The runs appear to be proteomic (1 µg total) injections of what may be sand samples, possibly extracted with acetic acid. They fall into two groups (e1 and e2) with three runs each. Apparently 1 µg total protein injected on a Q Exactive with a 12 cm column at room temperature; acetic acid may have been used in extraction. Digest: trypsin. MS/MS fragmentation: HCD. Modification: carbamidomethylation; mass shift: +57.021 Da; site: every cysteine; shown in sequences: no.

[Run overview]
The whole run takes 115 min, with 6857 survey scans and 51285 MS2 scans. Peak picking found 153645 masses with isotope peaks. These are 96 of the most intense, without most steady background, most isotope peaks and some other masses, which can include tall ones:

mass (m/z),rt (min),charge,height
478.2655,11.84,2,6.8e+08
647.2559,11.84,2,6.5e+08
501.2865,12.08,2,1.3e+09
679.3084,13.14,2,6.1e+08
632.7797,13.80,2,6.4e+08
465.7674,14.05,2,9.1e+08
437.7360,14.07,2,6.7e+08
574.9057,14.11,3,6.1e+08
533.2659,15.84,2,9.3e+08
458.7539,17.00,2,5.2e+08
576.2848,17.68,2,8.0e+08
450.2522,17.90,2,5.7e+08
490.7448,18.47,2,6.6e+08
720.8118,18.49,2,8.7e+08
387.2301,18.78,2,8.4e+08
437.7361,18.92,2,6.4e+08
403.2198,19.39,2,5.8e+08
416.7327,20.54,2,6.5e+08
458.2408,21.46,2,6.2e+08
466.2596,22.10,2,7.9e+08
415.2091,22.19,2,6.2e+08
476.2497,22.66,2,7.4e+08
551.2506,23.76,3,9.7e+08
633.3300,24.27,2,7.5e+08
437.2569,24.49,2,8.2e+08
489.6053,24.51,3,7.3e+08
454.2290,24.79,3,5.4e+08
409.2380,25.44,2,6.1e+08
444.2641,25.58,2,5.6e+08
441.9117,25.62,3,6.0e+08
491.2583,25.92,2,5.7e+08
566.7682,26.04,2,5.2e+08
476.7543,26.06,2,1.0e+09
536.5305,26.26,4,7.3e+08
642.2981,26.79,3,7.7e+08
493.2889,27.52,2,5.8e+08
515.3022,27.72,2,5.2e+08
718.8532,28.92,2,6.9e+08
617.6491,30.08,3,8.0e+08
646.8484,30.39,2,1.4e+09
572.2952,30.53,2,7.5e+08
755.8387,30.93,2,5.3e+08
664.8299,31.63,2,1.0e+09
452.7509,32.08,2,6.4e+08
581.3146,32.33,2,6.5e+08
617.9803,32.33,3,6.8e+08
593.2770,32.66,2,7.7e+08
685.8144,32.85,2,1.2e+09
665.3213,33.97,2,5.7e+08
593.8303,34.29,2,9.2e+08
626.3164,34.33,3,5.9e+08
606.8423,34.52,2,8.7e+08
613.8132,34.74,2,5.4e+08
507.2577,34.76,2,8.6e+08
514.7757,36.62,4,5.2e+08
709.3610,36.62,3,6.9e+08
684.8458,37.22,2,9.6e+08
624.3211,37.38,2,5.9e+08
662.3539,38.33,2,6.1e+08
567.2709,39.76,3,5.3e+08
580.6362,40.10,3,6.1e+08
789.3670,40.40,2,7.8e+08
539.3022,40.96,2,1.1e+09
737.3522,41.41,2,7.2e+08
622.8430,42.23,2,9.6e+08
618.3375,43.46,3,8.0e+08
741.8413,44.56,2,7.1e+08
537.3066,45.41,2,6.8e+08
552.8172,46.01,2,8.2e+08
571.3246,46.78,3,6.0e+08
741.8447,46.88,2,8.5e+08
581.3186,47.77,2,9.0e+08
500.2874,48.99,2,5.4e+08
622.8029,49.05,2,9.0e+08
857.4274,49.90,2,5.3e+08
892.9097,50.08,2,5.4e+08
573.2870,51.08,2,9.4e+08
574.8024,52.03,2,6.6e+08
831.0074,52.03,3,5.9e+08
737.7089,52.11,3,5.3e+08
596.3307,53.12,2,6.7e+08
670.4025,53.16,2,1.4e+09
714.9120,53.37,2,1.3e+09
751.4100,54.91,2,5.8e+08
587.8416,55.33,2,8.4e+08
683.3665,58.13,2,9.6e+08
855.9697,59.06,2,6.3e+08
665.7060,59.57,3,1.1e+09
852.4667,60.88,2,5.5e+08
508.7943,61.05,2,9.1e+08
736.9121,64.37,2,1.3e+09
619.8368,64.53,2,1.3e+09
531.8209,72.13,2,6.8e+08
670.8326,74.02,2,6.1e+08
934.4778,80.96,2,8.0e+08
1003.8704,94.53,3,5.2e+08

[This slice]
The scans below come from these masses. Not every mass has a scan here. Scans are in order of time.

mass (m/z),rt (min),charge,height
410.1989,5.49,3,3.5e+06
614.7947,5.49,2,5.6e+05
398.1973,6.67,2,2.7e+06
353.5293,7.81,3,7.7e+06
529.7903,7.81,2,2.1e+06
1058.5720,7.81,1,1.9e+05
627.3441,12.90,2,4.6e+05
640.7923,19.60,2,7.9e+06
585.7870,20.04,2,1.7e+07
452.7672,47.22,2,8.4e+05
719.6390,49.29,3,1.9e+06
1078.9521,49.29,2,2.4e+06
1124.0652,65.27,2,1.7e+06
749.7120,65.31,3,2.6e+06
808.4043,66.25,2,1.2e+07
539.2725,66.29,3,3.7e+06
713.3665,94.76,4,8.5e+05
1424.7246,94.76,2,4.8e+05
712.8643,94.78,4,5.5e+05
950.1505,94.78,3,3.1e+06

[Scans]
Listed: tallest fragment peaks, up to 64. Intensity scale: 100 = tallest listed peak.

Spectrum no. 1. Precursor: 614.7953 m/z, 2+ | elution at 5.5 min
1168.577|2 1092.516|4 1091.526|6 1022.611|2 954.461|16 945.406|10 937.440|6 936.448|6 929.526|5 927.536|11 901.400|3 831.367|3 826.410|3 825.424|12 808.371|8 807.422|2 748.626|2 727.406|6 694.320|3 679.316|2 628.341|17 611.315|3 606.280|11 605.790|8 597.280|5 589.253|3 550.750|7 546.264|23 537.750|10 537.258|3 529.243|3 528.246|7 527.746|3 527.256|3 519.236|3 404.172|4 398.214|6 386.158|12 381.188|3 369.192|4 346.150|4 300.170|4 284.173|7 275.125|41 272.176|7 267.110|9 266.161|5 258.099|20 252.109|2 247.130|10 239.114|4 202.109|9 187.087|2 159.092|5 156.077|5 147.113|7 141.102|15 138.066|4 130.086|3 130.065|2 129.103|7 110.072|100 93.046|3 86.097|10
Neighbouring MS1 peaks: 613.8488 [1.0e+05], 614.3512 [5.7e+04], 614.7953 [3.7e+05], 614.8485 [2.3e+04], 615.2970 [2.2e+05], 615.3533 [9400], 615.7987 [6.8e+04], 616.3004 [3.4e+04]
Proposed peptide: HHEGQLENHK
Match probability: 0.99
Lower-ranked matches: none
Peaks accounted for: 86.097 -> L/I immonium, 110.072 -> H immonium, 129.103 -> y1-18, 130.086 -> y1-17, 147.113 -> y1, 239.114 -> internal-HE-28, 247.130 -> a2, 252.109 -> internal-NH, 266.161 -> y2-18, 267.110 -> internal-HE, 275.125 -> b2, 284.173 -> y2, 381.188 -> y3-17, 386.158 -> b3-18, 398.214 -> y3, 404.172 -> b3, 527.256 -> y4, 537.258 -> y9-18^2, 537.750 -> y9-17^2, 546.264 -> y9^2, 589.253 -> b5, 605.790 -> parent-18^2, 606.280 -> parent-17^2, 807.422 -> y7-18, 825.424 -> y7, 831.367 -> b7, 936.448 -> y8-18, 937.440 -> y8-17, 945.406 -> b8, 954.461 -> y8, 1091.526 -> y9

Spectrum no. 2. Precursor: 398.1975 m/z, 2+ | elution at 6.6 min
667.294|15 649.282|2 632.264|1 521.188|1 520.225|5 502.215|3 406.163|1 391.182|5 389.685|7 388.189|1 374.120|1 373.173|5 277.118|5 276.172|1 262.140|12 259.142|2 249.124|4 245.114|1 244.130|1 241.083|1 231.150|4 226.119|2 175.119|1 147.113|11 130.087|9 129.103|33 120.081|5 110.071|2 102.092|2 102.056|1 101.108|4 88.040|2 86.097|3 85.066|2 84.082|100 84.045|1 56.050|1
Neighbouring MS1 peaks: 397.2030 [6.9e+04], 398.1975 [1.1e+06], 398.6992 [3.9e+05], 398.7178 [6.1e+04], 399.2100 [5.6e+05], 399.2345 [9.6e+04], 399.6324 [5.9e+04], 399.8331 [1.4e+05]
Proposed peptide: SFGIEDK
Match probability: 0.70
Lower-ranked matches: none
Peaks accounted for: 84.045 -> E-18 immonium, 84.082 -> K-17 immonium, 86.097 -> L/I immonium, 88.040 -> D immonium, 101.108 -> K immonium, 102.056 -> E immonium, 120.081 -> F immonium, 129.103 -> y1-18, 130.087 -> y1-17, 147.113 -> y1, 244.130 -> y2-18, 245.114 -> y2-17, 262.140 -> y2, 373.173 -> y3-18, 389.685 -> parent-17^2, 391.182 -> y3, 649.282 -> b6

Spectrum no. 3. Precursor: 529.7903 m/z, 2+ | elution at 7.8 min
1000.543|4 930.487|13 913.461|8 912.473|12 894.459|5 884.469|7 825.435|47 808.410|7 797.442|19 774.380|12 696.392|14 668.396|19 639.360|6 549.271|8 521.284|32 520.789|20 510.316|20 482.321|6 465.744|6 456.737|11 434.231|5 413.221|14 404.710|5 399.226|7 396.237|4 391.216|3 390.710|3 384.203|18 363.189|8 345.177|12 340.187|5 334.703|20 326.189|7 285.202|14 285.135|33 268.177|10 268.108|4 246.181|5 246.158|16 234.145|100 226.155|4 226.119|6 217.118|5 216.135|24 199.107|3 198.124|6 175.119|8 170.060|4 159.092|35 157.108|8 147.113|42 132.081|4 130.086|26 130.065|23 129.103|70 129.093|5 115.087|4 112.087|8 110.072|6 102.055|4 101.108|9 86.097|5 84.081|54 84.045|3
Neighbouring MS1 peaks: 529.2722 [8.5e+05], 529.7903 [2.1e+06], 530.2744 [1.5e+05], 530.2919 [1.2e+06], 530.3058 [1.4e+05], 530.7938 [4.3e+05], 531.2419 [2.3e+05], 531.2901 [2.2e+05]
Proposed peptide: RKPQWESK
Match probability: 0.99
Lower-ranked matches: none
Peaks accounted for: 84.045 -> E-18 immonium, 84.081 -> K-17 immonium, 101.108 -> K immonium, 102.055 -> E immonium, 112.087 -> R-17 immonium, 129.103 -> y1-18, 130.086 -> y1-17, 147.113 -> y1, 159.092 -> W immonium, 198.124 -> internal-PQ-28, 216.135 -> y2-18, 217.118 -> y2-17, 226.119 -> internal-PQ, 226.155 -> internal-KP, 234.145 -> y2, 268.177 -> b2-17, 285.202 -> b2, 340.187 -> b5-17^2, 345.177 -> y3-18, 363.189 -> y3, 404.710 -> b6-17^2, 413.221 -> b6^2, 456.737 -> b7^2, 482.321 -> a4, 510.316 -> b4, 520.789 -> parent-18^2, 521.284 -> parent-17^2, 549.271 -> y4, 668.396 -> a5, 696.392 -> b5, 774.380 -> y6, 797.442 -> a6, 808.410 -> b6-17, 825.435 -> b6, 884.469 -> y7-18, 894.459 -> b7-18, 912.473 -> b7

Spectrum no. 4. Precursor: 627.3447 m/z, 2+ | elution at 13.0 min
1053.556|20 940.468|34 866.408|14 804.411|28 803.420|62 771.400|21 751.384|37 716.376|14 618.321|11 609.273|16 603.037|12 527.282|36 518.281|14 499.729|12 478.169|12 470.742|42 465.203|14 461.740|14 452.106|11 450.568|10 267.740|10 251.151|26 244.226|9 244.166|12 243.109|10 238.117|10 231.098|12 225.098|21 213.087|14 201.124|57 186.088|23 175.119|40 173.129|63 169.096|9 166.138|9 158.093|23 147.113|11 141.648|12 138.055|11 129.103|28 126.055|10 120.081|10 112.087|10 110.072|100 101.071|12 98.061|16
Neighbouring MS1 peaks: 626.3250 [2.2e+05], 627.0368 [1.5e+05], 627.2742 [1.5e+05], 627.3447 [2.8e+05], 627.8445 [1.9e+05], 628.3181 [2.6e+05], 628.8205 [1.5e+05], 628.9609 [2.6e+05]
Proposed peptide: TVLHSHQYLR
Match probability: 0.99
Lower-ranked matches: none
Peaks accounted for: 101.071 -> Q immonium, 110.072 -> H immonium, 112.087 -> R-17 immonium, 158.093 -> y1-17, 173.129 -> a2, 175.119 -> y1, 201.124 -> b2, 225.098 -> internal-HS, 251.151 -> internal-LH, 461.740 -> y7-18^2, 470.742 -> y7^2, 518.281 -> y8-18^2, 527.282 -> y8^2, 716.376 -> y5, 803.420 -> b7, 940.468 -> y7, 1053.556 -> y8

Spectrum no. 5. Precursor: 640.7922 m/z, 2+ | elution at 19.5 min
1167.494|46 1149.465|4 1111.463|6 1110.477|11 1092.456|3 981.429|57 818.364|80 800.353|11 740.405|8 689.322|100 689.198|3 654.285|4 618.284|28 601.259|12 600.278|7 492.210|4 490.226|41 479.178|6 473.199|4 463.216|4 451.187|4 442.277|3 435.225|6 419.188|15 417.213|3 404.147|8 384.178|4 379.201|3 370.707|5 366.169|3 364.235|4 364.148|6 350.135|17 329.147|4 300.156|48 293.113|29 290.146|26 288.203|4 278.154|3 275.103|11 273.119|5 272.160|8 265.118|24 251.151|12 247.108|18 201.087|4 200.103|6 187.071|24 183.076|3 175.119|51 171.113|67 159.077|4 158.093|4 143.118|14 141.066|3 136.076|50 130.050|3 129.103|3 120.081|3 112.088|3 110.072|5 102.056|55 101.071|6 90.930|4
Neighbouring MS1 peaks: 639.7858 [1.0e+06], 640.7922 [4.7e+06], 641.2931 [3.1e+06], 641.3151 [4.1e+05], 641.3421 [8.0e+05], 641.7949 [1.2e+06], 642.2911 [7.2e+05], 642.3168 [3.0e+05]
Proposed peptide: LGEYEAQAEDR
Match probability: 0.99
Lower-ranked matches: none
Peaks accounted for: 101.071 -> Q immonium, 102.056 -> E immonium, 112.088 -> R-17 immonium, 136.076 -> Y immonium, 143.118 -> a2, 158.093 -> y1-17, 159.077 -> internal-GE-28, 171.113 -> b2, 175.119 -> y1, 183.076 -> internal-EA-18, 187.071 -> internal-GE, 200.103 -> internal-AQ, 201.087 -> internal-EA, 265.118 -> internal-EY-28, 272.160 -> a3, 273.119 -> y2-17, 275.103 -> internal-EY-18, 290.146 -> y2, 293.113 -> internal-EY, 300.156 -> b3, 329.147 -> internal-EAQ, 350.135 -> internal-GEY, 364.148 -> internal-YEA, 419.188 -> y3, 435.225 -> a4, 463.216 -> b4, 473.199 -> y4-17, 479.178 -> internal-GEYE, 490.226 -> y4, 492.210 -> internal-YEAQ, 600.278 -> y5-18, 601.259 -> y5-17, 618.284 -> y5, 689.322 -> y6, 800.353 -> y7-18, 818.364 -> y7, 981.429 -> y8, 1092.456 -> y9-18, 1110.477 -> y9, 1167.494 -> y10

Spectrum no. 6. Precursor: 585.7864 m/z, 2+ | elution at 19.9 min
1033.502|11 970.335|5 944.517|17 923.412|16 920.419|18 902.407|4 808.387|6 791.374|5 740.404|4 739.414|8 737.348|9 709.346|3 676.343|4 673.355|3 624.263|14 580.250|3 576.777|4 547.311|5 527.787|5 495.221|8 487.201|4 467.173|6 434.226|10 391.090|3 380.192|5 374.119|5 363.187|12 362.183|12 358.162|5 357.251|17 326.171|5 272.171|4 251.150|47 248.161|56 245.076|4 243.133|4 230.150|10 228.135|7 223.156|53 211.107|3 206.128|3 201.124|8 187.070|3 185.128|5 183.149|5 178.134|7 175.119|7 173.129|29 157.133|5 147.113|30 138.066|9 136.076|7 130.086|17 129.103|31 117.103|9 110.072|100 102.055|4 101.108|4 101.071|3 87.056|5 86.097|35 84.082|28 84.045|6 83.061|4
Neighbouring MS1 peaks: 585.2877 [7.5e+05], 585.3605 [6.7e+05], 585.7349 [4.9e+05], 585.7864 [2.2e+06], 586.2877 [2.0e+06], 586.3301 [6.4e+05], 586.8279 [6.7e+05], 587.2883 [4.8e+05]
Proposed peptide: HLEDELADTK
Match probability: 0.99
Lower-ranked matches: none
Peaks accounted for: 84.045 -> E-18 immonium, 84.082 -> K-17 immonium, 86.097 -> L/I immonium, 101.108 -> K immonium, 102.055 -> E immonium, 110.072 -> H immonium, 129.103 -> y1-18, 130.086 -> y1-17, 147.113 -> y1, 157.133 -> internal-LA-28, 185.128 -> internal-LA, 187.070 -> internal-AD, 223.156 -> a2, 230.150 -> y2-18, 243.133 -> internal-LE, 245.076 -> internal-ED, 248.161 -> y2, 251.150 -> b2, 358.162 -> internal-LED, 362.183 -> b3-18, 363.187 -> y3, 374.119 -> internal-EDE, 380.192 -> b3, 434.226 -> y4, 487.201 -> internal-LEDE, 495.221 -> b4, 547.311 -> y5, 576.777 -> parent-18^2, 624.263 -> b5, 676.343 -> y6, 737.348 -> b6, 791.374 -> y7, 808.387 -> b7, 902.407 -> y8-18, 920.419 -> y8, 923.412 -> b8, 1033.502 -> y9

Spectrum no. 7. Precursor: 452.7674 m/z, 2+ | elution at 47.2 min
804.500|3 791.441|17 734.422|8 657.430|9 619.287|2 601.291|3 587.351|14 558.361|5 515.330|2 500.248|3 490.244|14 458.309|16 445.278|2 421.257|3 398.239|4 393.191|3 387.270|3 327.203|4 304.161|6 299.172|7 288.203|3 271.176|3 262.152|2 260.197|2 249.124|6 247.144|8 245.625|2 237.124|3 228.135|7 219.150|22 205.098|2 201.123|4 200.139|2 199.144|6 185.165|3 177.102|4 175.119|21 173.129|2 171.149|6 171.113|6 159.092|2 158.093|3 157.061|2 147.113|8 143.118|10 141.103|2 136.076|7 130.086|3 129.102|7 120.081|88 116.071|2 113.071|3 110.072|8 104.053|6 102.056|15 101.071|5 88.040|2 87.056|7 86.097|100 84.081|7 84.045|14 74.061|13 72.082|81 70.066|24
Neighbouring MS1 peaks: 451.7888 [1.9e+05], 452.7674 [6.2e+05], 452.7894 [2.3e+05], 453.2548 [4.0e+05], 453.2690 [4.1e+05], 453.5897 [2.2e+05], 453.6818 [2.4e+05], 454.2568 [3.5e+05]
Proposed peptide: LGFEAVLR
Match probability: 0.99
Lower-ranked matches: none
Peaks accounted for: 72.082 -> V immonium, 84.045 -> E-18 immonium, 86.097 -> L/I immonium, 102.056 -> E immonium, 120.081 -> F immonium, 143.118 -> a2, 158.093 -> y1-17, 171.113 -> b2, 175.119 -> y1, 177.102 -> internal-GF-28, 205.098 -> internal-GF, 271.176 -> y2-17, 288.203 -> y2, 387.270 -> y3, 458.309 -> y4, 500.248 -> b5-18, 587.351 -> y5, 734.422 -> y6, 791.441 -> y7
Likely also present: VFVLNALK (2+), giving 147.113 -> y1, 247.144 -> b2, 260.197 -> y2, 445.278 -> y4, 558.361 -> y5, 657.430 -> y6, 804.500 -> y7

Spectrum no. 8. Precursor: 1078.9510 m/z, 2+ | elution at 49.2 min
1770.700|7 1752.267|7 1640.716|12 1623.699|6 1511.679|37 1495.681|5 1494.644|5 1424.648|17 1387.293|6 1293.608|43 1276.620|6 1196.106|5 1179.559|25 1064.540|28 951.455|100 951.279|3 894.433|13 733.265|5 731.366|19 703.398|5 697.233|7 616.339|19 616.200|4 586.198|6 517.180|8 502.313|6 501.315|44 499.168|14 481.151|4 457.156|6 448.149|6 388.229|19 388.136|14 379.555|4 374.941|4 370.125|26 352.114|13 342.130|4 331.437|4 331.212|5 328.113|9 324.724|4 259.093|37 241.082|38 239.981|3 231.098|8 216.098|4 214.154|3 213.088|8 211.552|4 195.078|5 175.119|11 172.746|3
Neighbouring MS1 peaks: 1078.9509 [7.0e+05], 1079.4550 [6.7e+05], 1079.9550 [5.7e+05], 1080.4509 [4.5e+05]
Proposed peptide: EEEEESMNDIGYDDLGGVR
Match probability: 0.99
Lower-ranked matches: none
Peaks accounted for: 175.119 -> y1, 231.098 -> a2, 241.082 -> b2-18, 259.093 -> b2, 331.212 -> y3, 370.125 -> b3-18, 388.136 -> b3, 388.229 -> y4, 448.149 -> internal-SMND, 499.168 -> b4-18, 501.315 -> y5, 517.180 -> b4, 616.339 -> y6, 731.366 -> y7, 894.433 -> y8, 951.455 -> y9, 1064.540 -> y10, 1179.559 -> y11, 1293.608 -> y12, 1424.648 -> y13, 1494.644 -> y14-17, 1511.679 -> y14, 1623.699 -> y15-17, 1640.716 -> y15

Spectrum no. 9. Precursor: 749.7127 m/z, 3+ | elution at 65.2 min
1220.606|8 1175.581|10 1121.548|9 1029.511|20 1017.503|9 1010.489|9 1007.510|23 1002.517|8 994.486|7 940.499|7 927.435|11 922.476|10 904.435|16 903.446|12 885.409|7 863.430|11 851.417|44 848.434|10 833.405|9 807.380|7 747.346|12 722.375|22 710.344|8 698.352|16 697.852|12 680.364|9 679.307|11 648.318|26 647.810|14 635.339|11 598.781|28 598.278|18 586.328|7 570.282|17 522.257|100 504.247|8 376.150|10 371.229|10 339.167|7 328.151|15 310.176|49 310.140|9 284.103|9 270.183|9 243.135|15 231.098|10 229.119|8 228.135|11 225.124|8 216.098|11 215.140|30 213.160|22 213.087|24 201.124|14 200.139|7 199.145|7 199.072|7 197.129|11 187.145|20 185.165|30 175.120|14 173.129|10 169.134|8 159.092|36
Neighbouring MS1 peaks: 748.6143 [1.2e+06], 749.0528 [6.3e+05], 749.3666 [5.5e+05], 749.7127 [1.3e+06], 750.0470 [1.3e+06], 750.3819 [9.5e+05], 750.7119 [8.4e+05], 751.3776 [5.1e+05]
Proposed peptide: VLGTPTELEWNGVESLPDYK
Match probability: 0.99
Lower-ranked matches: none
Peaks accounted for: 159.092 -> W immonium, 173.129 -> internal-SL-28, 185.165 -> a2, 201.124 -> internal-SL, 213.087 -> internal-PD, 213.160 -> b2, 215.140 -> internal-EL-28, 225.124 -> internal-EL-18, 229.119 -> internal-VE, 231.098 -> internal-TE, 243.135 -> internal-EL, 270.183 -> b3, 310.140 -> internal-PTE-18, 310.176 -> y2, 328.151 -> internal-PTE, 371.229 -> b4, 376.150 -> internal-PDY, 504.247 -> y4-18, 522.257 -> y4, 635.339 -> y5, 680.364 -> b7-18, 722.375 -> y6, 833.405 -> y7-18, 851.417 -> y7, 940.499 -> b9, 1007.510 -> y9, 1121.548 -> y10

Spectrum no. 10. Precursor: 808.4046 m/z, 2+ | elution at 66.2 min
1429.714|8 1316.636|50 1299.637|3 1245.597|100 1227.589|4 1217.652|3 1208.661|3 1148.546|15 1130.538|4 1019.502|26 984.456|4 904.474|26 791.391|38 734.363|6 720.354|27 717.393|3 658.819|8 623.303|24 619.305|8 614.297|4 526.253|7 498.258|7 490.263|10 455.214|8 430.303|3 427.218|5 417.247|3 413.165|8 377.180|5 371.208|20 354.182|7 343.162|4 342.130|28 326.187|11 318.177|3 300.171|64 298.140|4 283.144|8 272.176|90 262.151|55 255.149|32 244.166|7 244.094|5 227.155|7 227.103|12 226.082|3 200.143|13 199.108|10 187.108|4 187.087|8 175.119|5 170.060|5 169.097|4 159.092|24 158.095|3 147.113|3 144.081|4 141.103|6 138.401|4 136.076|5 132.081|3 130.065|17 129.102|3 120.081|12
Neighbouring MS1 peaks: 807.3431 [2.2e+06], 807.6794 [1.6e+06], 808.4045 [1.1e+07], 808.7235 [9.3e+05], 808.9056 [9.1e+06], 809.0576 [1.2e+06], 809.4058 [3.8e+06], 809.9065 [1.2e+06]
Proposed peptide: WLAPEDLATELDSR
Match probability: 0.99
Lower-ranked matches: none
Peaks accounted for: 141.103 -> internal-AP-28, 158.095 -> y1-17, 159.092 -> W immonium, 169.097 -> internal-AP, 175.119 -> y1, 199.108 -> internal-PE-28, 227.103 -> internal-PE, 262.151 -> y2, 272.176 -> a2, 298.140 -> internal-APE, 300.171 -> b2, 342.130 -> internal-PED, 371.208 -> b3, 377.180 -> y3, 413.165 -> internal-APED, 455.214 -> internal-PEDL, 490.263 -> y4, 526.253 -> internal-PEDLA, 614.297 -> y11-18^2, 619.305 -> y5, 623.303 -> y11^2, 658.819 -> y12^2, 720.354 -> y6, 791.391 -> y7, 904.474 -> y8, 1019.502 -> y9, 1130.538 -> y10-18, 1148.546 -> y10, 1227.589 -> y11-18, 1245.597 -> y11, 1316.636 -> y12, 1429.714 -> y13

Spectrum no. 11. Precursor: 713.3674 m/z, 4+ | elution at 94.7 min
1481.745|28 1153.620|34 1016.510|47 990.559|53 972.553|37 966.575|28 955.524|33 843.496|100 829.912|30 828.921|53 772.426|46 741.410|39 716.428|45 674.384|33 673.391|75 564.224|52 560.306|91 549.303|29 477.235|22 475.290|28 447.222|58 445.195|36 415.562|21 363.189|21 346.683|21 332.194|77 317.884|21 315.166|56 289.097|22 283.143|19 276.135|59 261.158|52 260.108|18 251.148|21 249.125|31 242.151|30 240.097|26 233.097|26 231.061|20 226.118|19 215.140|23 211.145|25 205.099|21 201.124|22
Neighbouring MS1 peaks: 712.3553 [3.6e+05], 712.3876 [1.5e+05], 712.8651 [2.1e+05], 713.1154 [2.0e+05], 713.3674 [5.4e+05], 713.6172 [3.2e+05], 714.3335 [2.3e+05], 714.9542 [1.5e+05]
Proposed peptide: FQQCPSTGPGPSPLLQYFGILLDQGK with an M+2 precursor
Match probability: 0.90
Lower-ranked matches: none
Peaks accounted for: 205.099 -> internal-FG, 211.145 -> internal-PL, 242.151 -> internal-LQ, 276.135 -> b2, 289.097 -> internal-QC, 315.166 -> y3-17, 332.194 -> y3, 447.222 -> y4, 549.303 -> internal-PGPSPL, 560.306 -> y5, 564.224 -> b4, 673.391 -> y6, 843.496 -> y8, 972.553 -> y9-18, 990.559 -> y9, 1153.620 -> y10

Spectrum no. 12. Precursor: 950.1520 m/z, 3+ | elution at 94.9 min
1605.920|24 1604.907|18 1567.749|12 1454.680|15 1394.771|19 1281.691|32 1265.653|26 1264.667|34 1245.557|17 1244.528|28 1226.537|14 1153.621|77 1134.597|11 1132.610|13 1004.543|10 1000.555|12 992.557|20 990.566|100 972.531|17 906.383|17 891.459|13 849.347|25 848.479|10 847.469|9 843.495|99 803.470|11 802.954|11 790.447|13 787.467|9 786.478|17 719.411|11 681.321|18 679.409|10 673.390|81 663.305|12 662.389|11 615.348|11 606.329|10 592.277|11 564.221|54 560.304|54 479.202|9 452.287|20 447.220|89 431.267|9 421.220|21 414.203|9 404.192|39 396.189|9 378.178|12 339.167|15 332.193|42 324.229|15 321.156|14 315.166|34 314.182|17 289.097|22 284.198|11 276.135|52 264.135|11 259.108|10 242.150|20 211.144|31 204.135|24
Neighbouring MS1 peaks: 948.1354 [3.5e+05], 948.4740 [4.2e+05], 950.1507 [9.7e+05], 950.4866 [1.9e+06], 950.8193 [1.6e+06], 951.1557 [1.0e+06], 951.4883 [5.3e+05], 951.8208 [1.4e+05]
Proposed peptide: FQQCPSTGPGPSPLLQYFGILLDQGK
Match probability: 0.99
Lower-ranked matches: none
Peaks accounted for: 204.135 -> y2, 211.144 -> internal-PL, 242.150 -> internal-LQ, 259.108 -> b2-17, 276.135 -> b2, 284.198 -> internal-GIL, 289.097 -> internal-QC, 314.182 -> y3-18, 315.166 -> y3-17, 324.229 -> internal-PLL, 332.193 -> y3, 339.167 -> internal-PGPS, 404.192 -> b3, 431.267 -> internal-FGIL, 447.220 -> y4, 452.287 -> internal-PLLQ, 560.304 -> y5, 564.221 -> b4, 615.348 -> internal-PLLQY, 673.390 -> y6, 786.478 -> y7, 802.954 -> y14^2, 843.495 -> y8, 849.347 -> b7, 906.383 -> b8, 990.566 -> y9, 1000.555 -> y19^2, 1134.597 -> y22-17^2, 1153.621 -> y10, 1226.537 -> b12-18, 1244.528 -> b12, 1264.667 -> y11-17, 1281.691 -> y11, 1394.771 -> y12, 1454.680 -> b14, 1567.749 -> b15, 1604.907 -> y14, 1605.920 -> y14+i

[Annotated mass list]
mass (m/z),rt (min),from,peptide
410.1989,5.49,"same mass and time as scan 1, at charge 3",HHEGQLENHK
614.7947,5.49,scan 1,HHEGQLENHK
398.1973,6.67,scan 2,SFGIEDK (uncertain)
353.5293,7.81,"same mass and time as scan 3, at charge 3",RKPQWESK
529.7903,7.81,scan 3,RKPQWESK
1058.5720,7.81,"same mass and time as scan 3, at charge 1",RKPQWESK
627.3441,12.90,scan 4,TVLHSHQYLR
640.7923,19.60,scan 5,LGEYEAQAEDR
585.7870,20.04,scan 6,HLEDELADTK
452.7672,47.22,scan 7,LGFEAVLR
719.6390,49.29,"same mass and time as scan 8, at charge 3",EEEEESMNDIGYDDLGGVR
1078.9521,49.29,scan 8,EEEEESMNDIGYDDLGGVR
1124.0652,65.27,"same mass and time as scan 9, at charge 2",VLGTPTELEWNGVESLPDYK
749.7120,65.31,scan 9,VLGTPTELEWNGVESLPDYK
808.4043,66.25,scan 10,WLAPEDLATELDSR
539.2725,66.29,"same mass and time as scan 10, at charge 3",WLAPEDLATELDSR
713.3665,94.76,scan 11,FQQCPSTGPGPSPLLQYFGILLDQGK with an M+2 precursor
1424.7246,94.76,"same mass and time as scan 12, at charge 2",FQQCPSTGPGPSPLLQYFGILLDQGK
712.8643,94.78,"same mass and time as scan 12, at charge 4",FQQCPSTGPGPSPLLQYFGILLDQGK
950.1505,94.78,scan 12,FQQCPSTGPGPSPLLQYFGILLDQGK